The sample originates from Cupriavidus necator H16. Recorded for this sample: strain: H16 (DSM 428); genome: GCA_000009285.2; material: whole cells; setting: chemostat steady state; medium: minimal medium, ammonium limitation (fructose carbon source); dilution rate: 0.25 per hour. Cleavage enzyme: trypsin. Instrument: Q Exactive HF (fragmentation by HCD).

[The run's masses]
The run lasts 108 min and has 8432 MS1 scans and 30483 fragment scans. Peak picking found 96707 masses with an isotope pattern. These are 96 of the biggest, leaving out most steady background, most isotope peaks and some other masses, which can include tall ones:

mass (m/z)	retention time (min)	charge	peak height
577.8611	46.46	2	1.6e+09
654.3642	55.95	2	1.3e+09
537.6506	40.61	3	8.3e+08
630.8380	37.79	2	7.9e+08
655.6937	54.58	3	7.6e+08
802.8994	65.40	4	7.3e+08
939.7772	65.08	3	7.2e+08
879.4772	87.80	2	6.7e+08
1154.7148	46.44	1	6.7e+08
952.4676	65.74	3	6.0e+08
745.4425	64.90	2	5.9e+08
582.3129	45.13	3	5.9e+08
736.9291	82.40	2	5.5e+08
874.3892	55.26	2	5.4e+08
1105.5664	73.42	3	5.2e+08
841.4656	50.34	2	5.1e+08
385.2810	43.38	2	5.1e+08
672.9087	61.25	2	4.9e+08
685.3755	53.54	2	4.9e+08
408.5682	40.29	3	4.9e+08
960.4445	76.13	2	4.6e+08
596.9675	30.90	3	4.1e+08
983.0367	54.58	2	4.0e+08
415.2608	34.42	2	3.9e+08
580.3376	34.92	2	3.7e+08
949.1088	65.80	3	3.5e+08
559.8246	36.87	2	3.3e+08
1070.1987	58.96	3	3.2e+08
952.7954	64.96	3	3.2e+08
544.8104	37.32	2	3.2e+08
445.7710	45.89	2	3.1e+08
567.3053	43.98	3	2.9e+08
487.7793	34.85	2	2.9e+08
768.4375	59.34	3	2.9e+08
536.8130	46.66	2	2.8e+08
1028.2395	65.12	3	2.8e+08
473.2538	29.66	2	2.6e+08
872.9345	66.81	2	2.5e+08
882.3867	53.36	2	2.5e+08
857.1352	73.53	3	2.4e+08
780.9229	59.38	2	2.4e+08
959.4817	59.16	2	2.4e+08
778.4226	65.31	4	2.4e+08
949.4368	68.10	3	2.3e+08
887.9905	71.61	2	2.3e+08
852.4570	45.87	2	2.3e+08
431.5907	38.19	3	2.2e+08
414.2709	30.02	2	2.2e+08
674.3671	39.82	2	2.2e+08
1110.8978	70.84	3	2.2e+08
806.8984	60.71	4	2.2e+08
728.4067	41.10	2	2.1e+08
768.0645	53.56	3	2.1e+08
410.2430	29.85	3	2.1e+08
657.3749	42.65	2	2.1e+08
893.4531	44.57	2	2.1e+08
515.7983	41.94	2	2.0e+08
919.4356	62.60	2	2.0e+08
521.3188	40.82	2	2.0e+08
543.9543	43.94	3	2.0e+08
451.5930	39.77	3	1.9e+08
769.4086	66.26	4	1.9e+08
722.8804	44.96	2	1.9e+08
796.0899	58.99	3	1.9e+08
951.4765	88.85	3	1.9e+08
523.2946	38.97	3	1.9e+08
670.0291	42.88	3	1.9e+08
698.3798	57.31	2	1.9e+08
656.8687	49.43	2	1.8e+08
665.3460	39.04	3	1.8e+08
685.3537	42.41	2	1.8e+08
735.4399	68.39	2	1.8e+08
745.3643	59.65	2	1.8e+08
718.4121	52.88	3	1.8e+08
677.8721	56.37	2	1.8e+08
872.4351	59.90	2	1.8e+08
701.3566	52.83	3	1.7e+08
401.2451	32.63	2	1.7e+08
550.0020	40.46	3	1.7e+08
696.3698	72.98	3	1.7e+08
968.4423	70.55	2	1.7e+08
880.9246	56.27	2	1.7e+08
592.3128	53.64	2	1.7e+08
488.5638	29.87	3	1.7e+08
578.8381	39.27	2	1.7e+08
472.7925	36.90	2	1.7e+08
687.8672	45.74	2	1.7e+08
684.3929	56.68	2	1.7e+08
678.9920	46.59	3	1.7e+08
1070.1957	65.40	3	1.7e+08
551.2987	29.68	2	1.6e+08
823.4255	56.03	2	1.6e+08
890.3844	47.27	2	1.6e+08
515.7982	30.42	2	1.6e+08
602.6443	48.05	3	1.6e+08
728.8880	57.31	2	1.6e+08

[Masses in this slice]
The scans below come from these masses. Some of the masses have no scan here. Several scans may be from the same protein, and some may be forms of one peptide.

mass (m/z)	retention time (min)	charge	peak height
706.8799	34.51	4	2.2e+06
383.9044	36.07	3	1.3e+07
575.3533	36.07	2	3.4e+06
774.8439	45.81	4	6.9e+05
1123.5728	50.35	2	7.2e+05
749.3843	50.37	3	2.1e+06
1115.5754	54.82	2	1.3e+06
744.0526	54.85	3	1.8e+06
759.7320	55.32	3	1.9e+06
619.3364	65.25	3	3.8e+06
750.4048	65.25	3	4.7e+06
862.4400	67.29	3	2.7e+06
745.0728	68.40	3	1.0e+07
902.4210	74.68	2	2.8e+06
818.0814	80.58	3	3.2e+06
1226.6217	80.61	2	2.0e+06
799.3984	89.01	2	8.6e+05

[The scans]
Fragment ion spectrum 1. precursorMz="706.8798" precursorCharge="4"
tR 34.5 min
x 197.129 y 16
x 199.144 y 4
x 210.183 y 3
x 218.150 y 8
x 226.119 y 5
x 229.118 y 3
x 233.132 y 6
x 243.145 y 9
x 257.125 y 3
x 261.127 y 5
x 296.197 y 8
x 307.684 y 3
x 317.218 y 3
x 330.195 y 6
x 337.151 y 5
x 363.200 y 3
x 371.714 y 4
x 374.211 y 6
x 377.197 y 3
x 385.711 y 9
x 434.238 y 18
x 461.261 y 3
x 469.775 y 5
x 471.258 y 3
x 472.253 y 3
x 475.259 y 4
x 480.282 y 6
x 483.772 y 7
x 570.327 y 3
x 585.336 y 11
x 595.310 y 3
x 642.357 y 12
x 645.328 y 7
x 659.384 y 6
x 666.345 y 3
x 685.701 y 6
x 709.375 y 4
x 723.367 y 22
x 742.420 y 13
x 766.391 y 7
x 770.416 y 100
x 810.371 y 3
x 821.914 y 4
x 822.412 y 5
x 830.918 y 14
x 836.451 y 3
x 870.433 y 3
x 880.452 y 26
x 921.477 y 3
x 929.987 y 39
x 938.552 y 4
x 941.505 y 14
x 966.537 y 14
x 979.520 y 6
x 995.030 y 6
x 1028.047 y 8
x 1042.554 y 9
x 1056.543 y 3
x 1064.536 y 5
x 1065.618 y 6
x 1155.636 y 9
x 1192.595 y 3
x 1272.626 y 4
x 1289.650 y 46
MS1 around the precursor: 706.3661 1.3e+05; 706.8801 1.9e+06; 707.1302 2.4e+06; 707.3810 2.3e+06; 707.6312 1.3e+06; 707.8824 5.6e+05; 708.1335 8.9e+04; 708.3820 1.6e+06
Putative IDs:
* LRDSLGQPVVVENKPGAGGNLGADYVAK [secure]
Protein: Probable extra-cytoplasmic solute receptor (H16_A2772, Q0K820)
Assigned peaks: y2+ (218.150) | y3+ (317.218) | y4+ (480.282) | y5+ (595.310) | y6+ (666.345) | y7+ (723.367) | y8+ (836.451) | y11+ (1064.536) | y13+ (1192.595) | y14+ (1289.650) | y14++ (645.328) | y15++ (709.375) | y16++ (766.391) | y17++ (830.918) | y18++ (880.452) | y19++ (929.987) | y20++ (979.520) | y21++ (1028.047) | y21+++ (685.701) | b4+ (472.253) | b5+ (585.336) | b6+ (642.357) | b7+ (770.416) | b7++ (385.711) | b8++ (434.238) | b9+ (966.537) | b9++ (483.772) | b20++ (995.030) | y14-NH3+ (1272.626) | y17-H2O++ (821.914) | y17-NH3++ (822.412) | y19-NH3++ (921.477) | b7-NH3++ (377.197) | b9-NH3++ (475.259) | a7+ (742.420) | int(PV) (197.129) | int(VV) (199.144) | int(QP) (226.119) | int(VE) (229.118) | int(NK) (243.145) | int(PVV) (296.197) | int(VENK) (471.258)

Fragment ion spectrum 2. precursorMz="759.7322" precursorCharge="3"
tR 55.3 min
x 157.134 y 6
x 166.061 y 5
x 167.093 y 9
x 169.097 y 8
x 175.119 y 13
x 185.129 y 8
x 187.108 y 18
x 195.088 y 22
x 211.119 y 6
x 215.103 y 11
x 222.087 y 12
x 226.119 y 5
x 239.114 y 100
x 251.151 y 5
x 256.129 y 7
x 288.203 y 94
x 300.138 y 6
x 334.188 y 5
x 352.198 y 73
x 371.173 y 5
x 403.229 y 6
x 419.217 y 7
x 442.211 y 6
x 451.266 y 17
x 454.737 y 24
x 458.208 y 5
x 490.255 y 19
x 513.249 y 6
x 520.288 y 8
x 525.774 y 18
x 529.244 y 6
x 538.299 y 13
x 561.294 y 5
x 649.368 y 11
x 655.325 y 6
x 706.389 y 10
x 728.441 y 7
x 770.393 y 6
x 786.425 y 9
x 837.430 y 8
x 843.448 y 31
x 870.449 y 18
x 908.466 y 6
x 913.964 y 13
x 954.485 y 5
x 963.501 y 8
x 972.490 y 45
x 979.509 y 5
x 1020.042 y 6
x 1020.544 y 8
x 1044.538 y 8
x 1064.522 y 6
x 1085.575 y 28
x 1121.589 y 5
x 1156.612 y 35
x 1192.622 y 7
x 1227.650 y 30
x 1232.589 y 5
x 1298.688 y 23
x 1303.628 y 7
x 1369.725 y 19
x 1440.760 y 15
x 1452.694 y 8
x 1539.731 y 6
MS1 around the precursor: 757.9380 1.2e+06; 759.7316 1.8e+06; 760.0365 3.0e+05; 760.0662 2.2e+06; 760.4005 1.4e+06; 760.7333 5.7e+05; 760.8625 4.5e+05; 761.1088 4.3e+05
Putative IDs:
* THLVSPAMAAAAAIEGHFVDIR [secure]
Protein: 3-isopropylmalate dehydratase large subunit (leuC3, Q0K8G8)
Assigned peaks: y1+ (175.119) | y2+ (288.203) | y3+ (403.229) | y5+ (649.368) | y6+ (786.425) | y7+ (843.448) | y8+ (972.490) | y9+ (1085.575) | y10+ (1156.612) | y11+ (1227.650) | y12+ (1298.688) | y13+ (1369.725) | y14+ (1440.760) | y17++ (870.449) | y18++ (913.964) | y19++ (963.501) | y20++ (1020.042) | b2+ (239.114) | b3+ (352.198) | b4+ (451.266) | b5+ (538.299) | b7+ (706.389) | b8+ (837.430) | b8++ (419.217) | b9+ (908.466) | b9++ (454.737) | b10+ (979.509) | b10++ (490.255) | b11++ (525.774) | b12++ (561.294) | b13+ (1192.622) | y8-H2O+ (954.485) | b3-H2O+ (334.188) | b5-H2O+ (520.288) | a2+ (211.119) | int(AI-CO) (157.134) | int(GH-CO) (167.093) | int(PA) (169.097) | int(AI) (185.129) | int(VS) (187.108) | int(GH) (195.088) | int(VD) (215.103) | int(HL) (251.151) | int(SPA) (256.129) | int(PAM) (300.138) | int(PAMA) (371.173) | int(PAMAA) (442.211) | int(PAMAAA) (513.249) | y20++ isotope (1020.544)

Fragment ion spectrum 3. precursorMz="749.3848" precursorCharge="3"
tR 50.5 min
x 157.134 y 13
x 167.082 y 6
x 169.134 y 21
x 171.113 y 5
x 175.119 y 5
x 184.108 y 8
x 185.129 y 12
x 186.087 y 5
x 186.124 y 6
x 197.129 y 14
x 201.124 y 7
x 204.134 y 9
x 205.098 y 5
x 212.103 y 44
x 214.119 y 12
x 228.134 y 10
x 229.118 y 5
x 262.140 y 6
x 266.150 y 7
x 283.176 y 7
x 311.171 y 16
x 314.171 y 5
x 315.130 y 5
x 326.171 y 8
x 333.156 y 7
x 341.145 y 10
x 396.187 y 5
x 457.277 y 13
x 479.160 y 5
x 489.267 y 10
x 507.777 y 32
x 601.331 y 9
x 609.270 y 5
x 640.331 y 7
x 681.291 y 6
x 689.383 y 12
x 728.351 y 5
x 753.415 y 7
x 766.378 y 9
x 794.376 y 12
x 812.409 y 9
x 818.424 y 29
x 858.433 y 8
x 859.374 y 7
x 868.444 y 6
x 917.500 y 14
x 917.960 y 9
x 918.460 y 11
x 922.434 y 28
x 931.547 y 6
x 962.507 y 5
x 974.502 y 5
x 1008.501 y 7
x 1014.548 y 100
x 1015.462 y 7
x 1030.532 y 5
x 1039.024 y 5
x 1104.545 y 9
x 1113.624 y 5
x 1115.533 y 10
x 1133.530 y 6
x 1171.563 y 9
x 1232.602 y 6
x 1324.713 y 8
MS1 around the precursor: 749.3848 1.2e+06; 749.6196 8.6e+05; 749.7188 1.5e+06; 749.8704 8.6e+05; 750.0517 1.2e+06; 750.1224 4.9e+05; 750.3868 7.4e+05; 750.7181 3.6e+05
Putative IDs:
* ALEYM[Oxidation]GLQPNVPVESINIDK [secure]
Protein: 3-isopropylmalate dehydratase large subunit (leuC3, Q0K8G8)
Assigned peaks: y2+ (262.140) | y4+ (489.267) | y6+ (689.383) | y7+ (818.424) | y8+ (917.500) | y9+ (1014.548) | y9++ (507.777) | y10+ (1113.624) | y12+ (1324.713) | b2+ (185.129) | b3+ (314.171) | b6+ (681.291) | b7+ (794.376) | b8+ (922.434) | b10+ (1133.530) | b11+ (1232.602) | b8-CH4SO+ (858.433) | a2+ (157.134) | a7+ (766.378) | int(VP-CO) (169.134) | int(GL) (171.113) | int(PN-CO) (184.108) | int(NV-CO) (186.124) | int(VP) (197.129) | int(SI) (201.124) | int(PN) (212.103) | int(NV) (214.119) | int(IN) (228.134) | int(VE) (229.118) | int(PNV) (311.171) | int(PVE) (326.171) | int(PVESIN) (640.331)

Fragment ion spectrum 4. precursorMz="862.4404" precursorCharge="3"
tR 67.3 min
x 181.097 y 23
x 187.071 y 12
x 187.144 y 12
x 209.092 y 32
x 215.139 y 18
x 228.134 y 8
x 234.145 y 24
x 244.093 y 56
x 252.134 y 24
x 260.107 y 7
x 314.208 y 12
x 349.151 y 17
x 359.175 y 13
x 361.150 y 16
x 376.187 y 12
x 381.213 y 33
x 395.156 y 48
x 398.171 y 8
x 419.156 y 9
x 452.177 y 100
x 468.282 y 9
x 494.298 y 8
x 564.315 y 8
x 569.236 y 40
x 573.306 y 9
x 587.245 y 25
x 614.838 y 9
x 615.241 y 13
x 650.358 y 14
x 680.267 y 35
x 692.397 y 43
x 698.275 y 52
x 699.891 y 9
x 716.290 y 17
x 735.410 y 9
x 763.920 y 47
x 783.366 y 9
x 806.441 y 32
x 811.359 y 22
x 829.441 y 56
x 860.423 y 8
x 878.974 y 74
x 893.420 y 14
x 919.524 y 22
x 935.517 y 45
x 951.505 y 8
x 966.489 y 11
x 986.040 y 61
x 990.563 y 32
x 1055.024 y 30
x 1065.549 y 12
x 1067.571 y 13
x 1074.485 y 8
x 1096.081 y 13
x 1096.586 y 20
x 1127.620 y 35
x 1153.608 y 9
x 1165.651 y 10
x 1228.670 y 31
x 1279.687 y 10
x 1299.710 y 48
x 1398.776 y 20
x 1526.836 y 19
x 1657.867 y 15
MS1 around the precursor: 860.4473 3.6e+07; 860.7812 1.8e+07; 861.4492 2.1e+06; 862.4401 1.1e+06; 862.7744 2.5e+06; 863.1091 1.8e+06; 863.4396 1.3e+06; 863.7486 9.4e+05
Putative IDs:
* [Gln->pyro-Glu]-QPADGYTIVMGAVATHAINPTLFSK [secure]
Protein: Probable extra-cytoplasmic solute receptor (H16_A2772, Q0K820)
Assigned peaks: y2+ (234.145) | y3+ (381.213) | y4+ (494.298) | y6+ (692.397) | y7+ (806.441) | y8+ (919.524) | y9+ (990.563) | y10+ (1127.620) | y10++ (564.315) | y11+ (1228.670) | y11++ (614.838) | y12+ (1299.710) | y12++ (650.358) | y13+ (1398.776) | y13++ (699.891) | y14++ (735.410) | y15+ (1526.836) | y15++ (763.920) | y16+ (1657.867) | y16++ (829.441) | y17++ (878.974) | y18++ (935.517) | y19++ (986.040) | y20++ (1067.571) | y21++ (1096.081) | b2+ (209.092) | b4+ (395.156) | b5+ (452.177) | b6+ (615.241) | b7+ (716.290) | b7-H2O+ (698.275) | b8-H2O+ (811.359) | a2+ (181.097) | a3+ (252.134) | a6+ (587.245) | int(AD) (187.071) | int(TI-CO) (187.144) | int(TI) (215.139) | int(IN) (228.134) | int(ADG) (244.093) | int(MGA) (260.107) | int(TIV) (314.208) | int(VMGA) (359.175) | y21++ isotope (1096.586)

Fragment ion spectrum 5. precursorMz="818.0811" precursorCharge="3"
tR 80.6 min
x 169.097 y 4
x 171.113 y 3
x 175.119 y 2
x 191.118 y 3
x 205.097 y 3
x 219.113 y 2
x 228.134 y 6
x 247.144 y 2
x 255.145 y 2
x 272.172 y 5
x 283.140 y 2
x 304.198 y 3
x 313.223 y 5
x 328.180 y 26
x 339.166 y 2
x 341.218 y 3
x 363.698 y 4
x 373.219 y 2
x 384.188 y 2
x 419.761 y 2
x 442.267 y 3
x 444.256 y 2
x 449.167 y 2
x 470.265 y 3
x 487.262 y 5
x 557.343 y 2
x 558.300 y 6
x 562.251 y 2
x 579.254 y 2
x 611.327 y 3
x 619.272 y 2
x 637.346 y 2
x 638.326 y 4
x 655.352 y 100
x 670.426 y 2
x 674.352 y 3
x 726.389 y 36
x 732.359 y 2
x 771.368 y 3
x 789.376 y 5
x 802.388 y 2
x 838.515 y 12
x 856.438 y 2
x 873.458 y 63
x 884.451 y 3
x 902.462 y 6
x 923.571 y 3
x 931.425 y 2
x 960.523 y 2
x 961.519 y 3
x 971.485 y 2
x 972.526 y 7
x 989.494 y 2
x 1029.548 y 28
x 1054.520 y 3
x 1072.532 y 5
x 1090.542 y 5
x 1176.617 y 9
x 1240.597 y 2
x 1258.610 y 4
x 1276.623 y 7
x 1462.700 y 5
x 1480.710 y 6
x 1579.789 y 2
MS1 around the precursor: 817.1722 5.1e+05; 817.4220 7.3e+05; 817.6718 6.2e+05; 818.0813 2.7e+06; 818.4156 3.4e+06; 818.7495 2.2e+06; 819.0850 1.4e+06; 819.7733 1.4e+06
Putative IDs:
* GLGLEGFDISTWFGVFAPANTPR [secure]
Protein: Probable extra-cytoplasmic solute receptor (H16_A2772, Q0K820)
Assigned peaks: y1+ (175.119) | y2+ (272.172) | y3+ (373.219) | y4+ (487.262) | y5+ (558.300) | y6+ (655.352) | y6++ (328.180) | y7+ (726.389) | y7++ (363.698) | y8+ (873.458) | y9+ (972.526) | y10+ (1029.548) | y11+ (1176.617) | b2+ (171.113) | b3+ (228.134) | b4+ (341.218) | b5+ (470.265) | b7+ (674.352) | b8+ (789.376) | b9+ (902.462) | b10+ (989.494) | b11+ (1090.542) | b12+ (1276.623) | b14+ (1480.710) | b15+ (1579.789) | y2-NH3+ (255.145) | y6-H2O+ (637.346) | y6-NH3+ (638.326) | y8-NH3+ (856.438) | b8-H2O+ (771.368) | b9-H2O+ (884.451) | b10-H2O+ (971.485) | b11-H2O+ (1072.532) | b12-H2O+ (1258.610) | b14-H2O+ (1462.700) | a4+ (313.223) | a5+ (442.267) | int(AP) (169.097) | int(FA-CO) (191.118) | int(GF) (205.097) | int(FA) (219.113) | int(VF) (247.144) | int(PAN) (283.140) | int(PANT) (384.188) | int(EGFD) (449.167)

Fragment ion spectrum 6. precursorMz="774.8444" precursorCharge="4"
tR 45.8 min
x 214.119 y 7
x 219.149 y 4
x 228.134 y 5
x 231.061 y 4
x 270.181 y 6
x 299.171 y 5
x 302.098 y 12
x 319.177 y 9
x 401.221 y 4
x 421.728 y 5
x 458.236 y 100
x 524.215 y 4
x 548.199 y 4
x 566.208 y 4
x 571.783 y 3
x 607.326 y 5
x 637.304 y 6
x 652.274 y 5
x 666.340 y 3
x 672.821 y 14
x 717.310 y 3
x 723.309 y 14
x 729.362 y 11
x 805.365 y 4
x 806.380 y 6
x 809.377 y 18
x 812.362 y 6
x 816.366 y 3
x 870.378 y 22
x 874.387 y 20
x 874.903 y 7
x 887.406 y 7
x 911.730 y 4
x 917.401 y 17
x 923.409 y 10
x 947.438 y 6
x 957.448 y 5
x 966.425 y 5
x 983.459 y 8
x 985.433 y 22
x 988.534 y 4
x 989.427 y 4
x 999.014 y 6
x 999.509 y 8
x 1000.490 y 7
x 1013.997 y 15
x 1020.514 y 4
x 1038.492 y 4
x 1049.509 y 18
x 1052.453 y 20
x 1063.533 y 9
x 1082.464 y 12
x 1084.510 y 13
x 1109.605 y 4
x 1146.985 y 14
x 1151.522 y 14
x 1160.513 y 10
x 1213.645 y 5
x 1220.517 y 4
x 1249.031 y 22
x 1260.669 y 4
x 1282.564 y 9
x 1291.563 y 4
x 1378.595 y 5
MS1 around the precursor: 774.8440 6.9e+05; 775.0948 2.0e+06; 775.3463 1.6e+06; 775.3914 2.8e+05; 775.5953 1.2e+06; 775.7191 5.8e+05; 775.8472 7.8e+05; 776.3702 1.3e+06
Putative IDs:
* AAGFEWREPGC[Carbamidomethyl]SMC[Carbamidomethyl]LAMNADRLDPGER [secure]
Protein: 3-isopropylmalate dehydratase large subunit (leuC3, Q0K8G8)
Assigned peaks: y4+ (458.236) | y7++ (421.728) | y10++ (571.783) | y11++ (637.304) | y12++ (672.821) | y13++ (729.362) | y14++ (809.377) | y15++ (874.903) | y19+++ (717.310) | y21+++ (812.362) | y22+++ (874.387) | y23+++ (917.401) | y24+++ (966.425) | y25+++ (985.433) | b8+ (947.438) | y17-H2O++ (989.427)

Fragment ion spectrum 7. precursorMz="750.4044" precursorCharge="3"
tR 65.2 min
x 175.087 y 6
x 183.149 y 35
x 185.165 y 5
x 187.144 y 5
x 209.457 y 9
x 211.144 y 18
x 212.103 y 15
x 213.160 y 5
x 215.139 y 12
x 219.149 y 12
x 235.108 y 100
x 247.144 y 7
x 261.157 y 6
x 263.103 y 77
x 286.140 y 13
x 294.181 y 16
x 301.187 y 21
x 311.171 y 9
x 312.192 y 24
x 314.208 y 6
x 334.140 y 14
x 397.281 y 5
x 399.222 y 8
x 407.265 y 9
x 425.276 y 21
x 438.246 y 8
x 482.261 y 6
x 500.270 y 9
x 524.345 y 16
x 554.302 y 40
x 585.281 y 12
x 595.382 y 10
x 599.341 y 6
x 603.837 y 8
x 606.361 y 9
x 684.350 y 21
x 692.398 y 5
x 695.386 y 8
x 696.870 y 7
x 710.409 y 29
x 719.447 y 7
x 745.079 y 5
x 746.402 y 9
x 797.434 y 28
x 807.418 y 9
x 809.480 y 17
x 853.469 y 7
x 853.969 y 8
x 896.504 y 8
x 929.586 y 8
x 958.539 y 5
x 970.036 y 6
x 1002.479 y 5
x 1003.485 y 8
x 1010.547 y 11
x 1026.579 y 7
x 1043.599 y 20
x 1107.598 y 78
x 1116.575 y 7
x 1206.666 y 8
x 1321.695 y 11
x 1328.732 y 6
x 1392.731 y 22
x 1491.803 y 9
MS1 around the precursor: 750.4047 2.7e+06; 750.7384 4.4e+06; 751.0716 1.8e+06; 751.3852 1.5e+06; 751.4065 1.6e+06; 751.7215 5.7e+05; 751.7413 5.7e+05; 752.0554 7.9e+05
Putative IDs:
* DFAPITLVADVPNVLVM[Oxidation]HPGK [secure]
Protein: Probable extra-cytoplasmic solute receptor (H16_A2772, Q0K820)
Assigned peaks: y3+ (301.187) | y4+ (438.246) | y5+ (585.281) | y6+ (684.350) | y7+ (797.434) | y7++ (399.222) | y8+ (896.504) | y9+ (1010.547) | y10+ (1107.598) | y10++ (554.302) | y11+ (1206.666) | y11++ (603.837) | y12+ (1321.695) | y13+ (1392.731) | y13++ (696.870) | y14+ (1491.803) | y14++ (746.402) | y16++ (853.469) | y18++ (958.539) | b2+ (263.103) | b3+ (334.140) | y10-CH4SO+ (1043.599) | y13-CH4SO+ (1328.732) | a2+ (235.108) | int(PI-CO) (183.149) | int(LV-CO) (185.165) | int(IT-CO) (187.144) | int(PI) (211.144) | int(PN) (212.103) | int(LV) (213.160) | int(IT) (215.139) | int(VAD) (286.140) | int(PIT-H2O) (294.181) | int(VPN) (311.171) | int(PIT) (312.192) | int(TLV) (314.208) | int(PITL) (425.276) | int(PITLV) (524.345) | int(PITLVA) (595.382) | y16++ isotope (853.969)

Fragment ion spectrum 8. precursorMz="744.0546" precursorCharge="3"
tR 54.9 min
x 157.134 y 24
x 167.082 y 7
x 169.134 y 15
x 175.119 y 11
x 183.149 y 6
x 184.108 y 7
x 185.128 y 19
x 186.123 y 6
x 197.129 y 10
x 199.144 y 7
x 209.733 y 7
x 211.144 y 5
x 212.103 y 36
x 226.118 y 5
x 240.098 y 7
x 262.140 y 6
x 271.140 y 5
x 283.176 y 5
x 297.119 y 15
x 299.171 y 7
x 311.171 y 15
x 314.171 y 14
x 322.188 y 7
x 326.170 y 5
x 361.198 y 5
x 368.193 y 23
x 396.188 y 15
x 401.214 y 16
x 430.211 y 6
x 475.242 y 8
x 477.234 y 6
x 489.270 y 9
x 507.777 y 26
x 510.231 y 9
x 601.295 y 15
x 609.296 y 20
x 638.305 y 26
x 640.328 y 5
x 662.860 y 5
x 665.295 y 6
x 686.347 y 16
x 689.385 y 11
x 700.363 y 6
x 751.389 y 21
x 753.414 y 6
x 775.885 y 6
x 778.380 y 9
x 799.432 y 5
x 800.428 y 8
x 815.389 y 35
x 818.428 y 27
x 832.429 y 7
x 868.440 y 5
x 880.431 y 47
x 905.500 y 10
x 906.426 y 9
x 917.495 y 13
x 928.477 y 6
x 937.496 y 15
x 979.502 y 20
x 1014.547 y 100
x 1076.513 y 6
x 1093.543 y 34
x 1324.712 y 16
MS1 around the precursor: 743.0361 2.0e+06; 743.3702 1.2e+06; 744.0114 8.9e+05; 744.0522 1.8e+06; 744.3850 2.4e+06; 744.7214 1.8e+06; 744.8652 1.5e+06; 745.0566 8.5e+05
Relative to scan 3, this peptide measures about 15.99 Da lighter. Recurring here: that scan's y2+, y4+, y6+, y7+, y8+, y9+, y9++ and y12+. Shifted by that mass: scan 3's b6+ to 665.295, b7+ to 778.380.
Putative IDs:
* ALEYMGLQPNVPVESINIDK [secure]
Protein: 3-isopropylmalate dehydratase large subunit (leuC3, Q0K8G8)
Assigned peaks: y2+ (262.140) | y4+ (489.270) | y6+ (689.385) | y7+ (818.428) | y8+ (917.495) | y9+ (1014.547) | y9++ (507.777) | y12+ (1324.712) | y12++ (662.860) | b2+ (185.128) | b3+ (314.171) | b4+ (477.234) | b6+ (665.295) | b7+ (778.380) | a2+ (157.134) | int(GLQ) (299.171) | int(PNV) (311.171) | int(PVE) (326.170) | int(MGLQ) (430.211) | int(PVESIN) (640.328)

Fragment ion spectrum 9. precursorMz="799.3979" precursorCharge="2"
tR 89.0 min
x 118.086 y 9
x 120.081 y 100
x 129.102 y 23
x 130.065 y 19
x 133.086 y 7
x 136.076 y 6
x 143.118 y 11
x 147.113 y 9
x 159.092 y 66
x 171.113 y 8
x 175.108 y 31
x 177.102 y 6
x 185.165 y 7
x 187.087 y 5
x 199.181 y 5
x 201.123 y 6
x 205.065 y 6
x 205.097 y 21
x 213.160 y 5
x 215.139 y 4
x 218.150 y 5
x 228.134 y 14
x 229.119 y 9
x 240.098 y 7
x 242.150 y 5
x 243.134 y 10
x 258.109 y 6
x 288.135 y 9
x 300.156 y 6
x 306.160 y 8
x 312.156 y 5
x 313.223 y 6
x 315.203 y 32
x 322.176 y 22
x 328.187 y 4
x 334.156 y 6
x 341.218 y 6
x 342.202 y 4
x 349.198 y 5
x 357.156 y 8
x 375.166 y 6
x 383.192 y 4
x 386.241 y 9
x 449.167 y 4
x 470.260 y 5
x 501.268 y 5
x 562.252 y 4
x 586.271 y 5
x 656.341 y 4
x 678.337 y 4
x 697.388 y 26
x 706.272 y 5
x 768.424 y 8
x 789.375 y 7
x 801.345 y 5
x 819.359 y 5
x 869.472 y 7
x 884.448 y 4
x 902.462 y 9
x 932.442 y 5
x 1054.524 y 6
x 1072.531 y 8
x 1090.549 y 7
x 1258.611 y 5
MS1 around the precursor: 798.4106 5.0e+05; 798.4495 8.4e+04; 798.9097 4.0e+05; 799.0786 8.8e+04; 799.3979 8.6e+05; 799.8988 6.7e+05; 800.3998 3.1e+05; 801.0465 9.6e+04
Against scan 5, this peptide measures about 854.44 Da lighter. Recurring here: scan 5's b2+, b3+, b4+, b5+, b8+, b9+ and b11+. Shifted by that mass: scan 5's y9+ to 118.086 (y1+ here), y10+ to 175.108 (y2+ here), y11+ to 322.176 (y3+ here).
Putative IDs:
* GLGLEGFDISTWFGV [secure]
Protein: Probable extra-cytoplasmic solute receptor (H16_A2772, Q0K820)
Assigned peaks: y1+ (118.086) | y2+ (175.108) | y3+ (322.176) | b2+ (171.113) | b3+ (228.134) | b4+ (341.218) | b5+ (470.260) | b8+ (789.375) | b9+ (902.462) | b11+ (1090.549) | b7-H2O+ (656.341) | b9-H2O+ (884.448) | b11-H2O+ (1072.531) | b12-H2O+ (1258.611) | a2+ (143.118) | a4+ (313.223) | int(GF-CO) (177.102) | int(IS) (201.123) | int(GF) (205.097) | int(LE-CO) (215.139) | int(DI) (229.119) | int(LE) (243.134) | int(TW) (288.135) | int(GLE) (300.156) | int(WF-CO) (306.160) | int(WF) (334.156) | int(STW-H2O) (357.156) | int(STW) (375.166) | int(EGFD) (449.167) | immonium F (120.081) | immonium W (159.092)

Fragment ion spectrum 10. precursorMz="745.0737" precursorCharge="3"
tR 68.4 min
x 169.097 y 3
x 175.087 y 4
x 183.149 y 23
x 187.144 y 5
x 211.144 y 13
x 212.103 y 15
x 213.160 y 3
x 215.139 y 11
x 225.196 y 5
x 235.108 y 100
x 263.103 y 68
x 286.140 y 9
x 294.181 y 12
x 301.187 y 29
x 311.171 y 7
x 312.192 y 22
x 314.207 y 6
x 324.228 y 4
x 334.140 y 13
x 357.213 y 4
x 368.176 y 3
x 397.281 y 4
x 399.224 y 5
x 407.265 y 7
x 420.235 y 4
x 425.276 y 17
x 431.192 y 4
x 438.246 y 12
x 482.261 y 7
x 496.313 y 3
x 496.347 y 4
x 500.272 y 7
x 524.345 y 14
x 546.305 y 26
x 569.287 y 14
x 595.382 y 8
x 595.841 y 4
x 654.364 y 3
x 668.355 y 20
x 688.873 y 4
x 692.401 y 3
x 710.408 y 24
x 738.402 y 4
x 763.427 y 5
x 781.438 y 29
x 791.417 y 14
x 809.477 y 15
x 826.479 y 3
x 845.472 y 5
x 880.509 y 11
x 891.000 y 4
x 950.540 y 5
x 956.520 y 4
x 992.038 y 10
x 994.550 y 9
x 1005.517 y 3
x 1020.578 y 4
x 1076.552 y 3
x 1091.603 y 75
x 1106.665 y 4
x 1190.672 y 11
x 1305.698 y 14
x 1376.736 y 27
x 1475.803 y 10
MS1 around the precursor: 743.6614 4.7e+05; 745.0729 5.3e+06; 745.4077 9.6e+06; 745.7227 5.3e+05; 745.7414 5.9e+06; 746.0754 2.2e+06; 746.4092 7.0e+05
Compared with scan 7, the neutral mass is about 15.99 Da lighter. Shared peaks include scan 7's b2+, b3+, y3+ and y4+. Shifted by that mass: that scan's y5+ to 569.287, y6+ to 668.355, y7+ to 781.438, y8+ to 880.509, y9+ to 994.550.
Putative IDs:
* DFAPITLVADVPNVLVMHPGK [secure]
Protein: Probable extra-cytoplasmic solute receptor (H16_A2772, Q0K820)
Assigned peaks: y3+ (301.187) | y4+ (438.246) | y5+ (569.287) | y6+ (668.355) | y7+ (781.438) | y8+ (880.509) | y9+ (994.550) | y10+ (1091.603) | y10++ (546.305) | y11+ (1190.672) | y11++ (595.841) | y12+ (1305.698) | y13+ (1376.736) | y13++ (688.873) | y14+ (1475.803) | y14++ (738.402) | y16++ (845.472) | y18++ (950.540) | b2+ (263.103) | b3+ (334.140) | b4+ (431.192) | y4-H2O+ (420.235) | a2+ (235.108) | int(AP) (169.097) | int(PI-CO) (183.149) | int(IT-CO) (187.144) | int(PI) (211.144) | int(PN) (212.103) | int(LV) (213.160) | int(IT) (215.139) | int(VAD) (286.140) | int(PIT-H2O) (294.181) | int(VPN) (311.171) | int(PIT) (312.192) | int(TLV) (314.207) | int(VMH) (368.176) | int(LVAD) (399.224) | int(PITL) (425.276) | int(PITLV) (524.345) | int(PITLVA) (595.382) | int(PNVLVM) (654.364)

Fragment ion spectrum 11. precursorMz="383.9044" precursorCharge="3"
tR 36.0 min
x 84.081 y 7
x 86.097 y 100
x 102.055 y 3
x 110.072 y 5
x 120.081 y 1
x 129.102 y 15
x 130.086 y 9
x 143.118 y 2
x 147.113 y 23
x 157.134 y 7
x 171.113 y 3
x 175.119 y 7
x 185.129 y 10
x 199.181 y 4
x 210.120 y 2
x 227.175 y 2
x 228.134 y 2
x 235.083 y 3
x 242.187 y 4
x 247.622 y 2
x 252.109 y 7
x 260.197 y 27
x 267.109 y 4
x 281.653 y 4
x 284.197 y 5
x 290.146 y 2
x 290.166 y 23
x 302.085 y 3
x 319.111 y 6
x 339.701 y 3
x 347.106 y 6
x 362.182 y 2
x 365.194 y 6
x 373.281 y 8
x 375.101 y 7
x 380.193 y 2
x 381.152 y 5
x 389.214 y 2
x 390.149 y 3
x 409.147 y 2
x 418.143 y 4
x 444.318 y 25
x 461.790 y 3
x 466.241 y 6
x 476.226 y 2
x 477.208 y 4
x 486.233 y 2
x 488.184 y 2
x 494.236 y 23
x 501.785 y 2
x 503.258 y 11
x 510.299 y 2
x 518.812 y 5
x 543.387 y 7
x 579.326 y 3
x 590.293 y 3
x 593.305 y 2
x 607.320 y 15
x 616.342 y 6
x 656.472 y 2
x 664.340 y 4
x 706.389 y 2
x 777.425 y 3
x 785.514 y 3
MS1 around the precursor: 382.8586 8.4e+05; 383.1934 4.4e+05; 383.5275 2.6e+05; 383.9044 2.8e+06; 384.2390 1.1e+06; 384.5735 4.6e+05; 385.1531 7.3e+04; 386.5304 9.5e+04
Putative IDs:
* LNHEIVAILK [secure]
Protein: Probable extra-cytoplasmic solute receptor (H16_A2772, Q0K820)
Assigned peaks: y1+ (147.113) | y2+ (260.197) | y3+ (373.281) | y4+ (444.318) | y5+ (543.387) | y6+ (656.472) | y7+ (785.514) | y8++ (461.790) | y9++ (518.812) | b2+ (228.134) | b3+ (365.194) | b4+ (494.236) | b4++ (247.622) | b5+ (607.320) | b6+ (706.389) | b7+ (777.425) | b7++ (389.214) | y1-H2O+ (129.102) | y1-NH3+ (130.086) | y2-H2O+ (242.187) | y9-NH3++ (510.299) | b4-H2O+ (476.226) | b4-NH3+ (477.208) | b5-NH3+ (590.293) | a4+ (466.241) | a5+ (579.326) | int(VA-CO) (143.118) | int(AI-CO) (157.134) | int(VA) (171.113) | int(AI) (185.129) | int(IL-CO) (199.181) | int(IL) (227.175) | int(NH) (252.109) | int(HE) (267.109) | int(IVA) (284.197) | int(HEI-H2O) (362.182) | int(HEI) (380.193) | int(NHE) (381.152) | immonium K-NH3 (84.081) | immonium L/I (86.097) | immonium E (102.055) | immonium H (110.072)

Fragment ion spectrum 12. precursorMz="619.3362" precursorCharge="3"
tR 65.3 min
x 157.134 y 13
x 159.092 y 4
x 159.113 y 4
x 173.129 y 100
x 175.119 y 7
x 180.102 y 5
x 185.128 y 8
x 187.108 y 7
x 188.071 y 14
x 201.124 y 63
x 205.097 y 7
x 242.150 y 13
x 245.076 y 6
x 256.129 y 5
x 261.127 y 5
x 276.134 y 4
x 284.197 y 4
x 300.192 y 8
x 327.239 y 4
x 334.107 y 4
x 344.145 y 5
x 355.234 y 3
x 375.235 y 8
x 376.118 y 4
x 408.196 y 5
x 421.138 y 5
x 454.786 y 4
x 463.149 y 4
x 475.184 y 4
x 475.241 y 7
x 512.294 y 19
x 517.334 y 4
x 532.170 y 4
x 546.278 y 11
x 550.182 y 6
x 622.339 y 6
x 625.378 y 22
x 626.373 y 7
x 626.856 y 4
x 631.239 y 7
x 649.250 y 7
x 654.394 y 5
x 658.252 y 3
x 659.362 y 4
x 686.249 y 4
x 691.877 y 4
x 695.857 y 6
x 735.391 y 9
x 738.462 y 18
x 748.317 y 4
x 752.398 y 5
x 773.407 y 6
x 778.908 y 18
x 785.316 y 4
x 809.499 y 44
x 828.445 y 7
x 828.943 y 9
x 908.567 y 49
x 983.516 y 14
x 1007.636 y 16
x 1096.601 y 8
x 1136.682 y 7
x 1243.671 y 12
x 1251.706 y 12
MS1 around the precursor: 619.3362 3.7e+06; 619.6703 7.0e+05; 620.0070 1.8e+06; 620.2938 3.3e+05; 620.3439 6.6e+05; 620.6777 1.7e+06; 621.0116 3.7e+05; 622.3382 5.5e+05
Putative IDs:
* SLVSSMDEVVAILHTVR [secure]
Protein: Alpha-E domain-containing protein (H16_A1181, Q0KCE9)
Assigned peaks: y1+ (175.119) | y3+ (375.235) | y4+ (512.294) | y5+ (625.378) | y6+ (738.462) | y7+ (809.499) | y8+ (908.567) | y8++ (454.786) | y9+ (1007.636) | y10+ (1136.682) | y11+ (1251.706) | y12++ (691.877) | y13++ (735.391) | y14++ (778.908) | y15++ (828.445) | b2+ (201.124) | b3+ (300.192) | a2+ (173.129) | int(AI-CO) (157.134) | int(VS-CO) (159.113) | int(AI) (185.128) | int(VS) (187.108) | int(DE) (245.076) | int(VAI) (284.197) | int(SMD) (334.107) | int(DEV) (344.145) | int(MDE) (376.118) | int(SSMD) (421.138) | int(SMDE) (463.149) | int(MDEV) (475.184) | y15++ isotope (828.943)

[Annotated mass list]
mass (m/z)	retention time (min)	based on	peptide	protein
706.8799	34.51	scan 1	LRDSLGQPVVVENKPGAGGNLGADYVAK	Probable extra-cytoplasmic solute receptor (Q0K820)
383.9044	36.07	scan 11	LNHEIVAILK	Probable extra-cytoplasmic solute receptor (Q0K820)
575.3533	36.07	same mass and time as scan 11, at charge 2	LNHEIVAILK	Probable extra-cytoplasmic solute receptor (Q0K820)
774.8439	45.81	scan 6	AAGFEWREPGC[Carbamidomethyl]SMC[Carbamidomethyl]LAMNADRLDPGER	leuC3
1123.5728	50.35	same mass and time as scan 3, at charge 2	ALEYM[Oxidation]GLQPNVPVESINIDK	leuC3
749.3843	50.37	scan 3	ALEYM[Oxidation]GLQPNVPVESINIDK	leuC3
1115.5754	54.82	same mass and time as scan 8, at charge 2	ALEYMGLQPNVPVESINIDK	leuC3
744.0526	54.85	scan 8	ALEYMGLQPNVPVESINIDK	leuC3
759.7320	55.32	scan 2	THLVSPAMAAAAAIEGHFVDIR	leuC3
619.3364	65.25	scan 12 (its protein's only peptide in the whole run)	SLVSSMDEVVAILHTVR	Alpha-E domain-containing protein (Q0KCE9) (rests on one peptide)
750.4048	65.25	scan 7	DFAPITLVADVPNVLVM[Oxidation]HPGK	Probable extra-cytoplasmic solute receptor (Q0K820)
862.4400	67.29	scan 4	[Gln->pyro-Glu]-QPADGYTIVMGAVATHAINPTLFSK	Probable extra-cytoplasmic solute receptor (Q0K820)
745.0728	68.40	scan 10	DFAPITLVADVPNVLVMHPGK	Probable extra-cytoplasmic solute receptor (Q0K820)
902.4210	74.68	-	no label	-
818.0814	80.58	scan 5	GLGLEGFDISTWFGVFAPANTPR	Probable extra-cytoplasmic solute receptor (Q0K820)
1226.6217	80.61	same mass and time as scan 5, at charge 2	GLGLEGFDISTWFGVFAPANTPR	Probable extra-cytoplasmic solute receptor (Q0K820)
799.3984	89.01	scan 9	GLGLEGFDISTWFGV	Probable extra-cytoplasmic solute receptor (Q0K820)

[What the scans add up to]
- Scans 1, 4, 5, 7, 9, 10 and 11: 6 peptides of Probable extra-cytoplasmic solute receptor (H16_A2772, Q0K820). These scans cover residues 54-106, 114-134, 248-270 and 276-285 of its 331 residues.
- Scans 2, 3, 6 and 8: 3 peptides of 3-isopropylmalate dehydratase large subunit (leuC3, Q0K8G8). These scans cover residues 322-341, 400-426 and 445-466 of its 469 residues.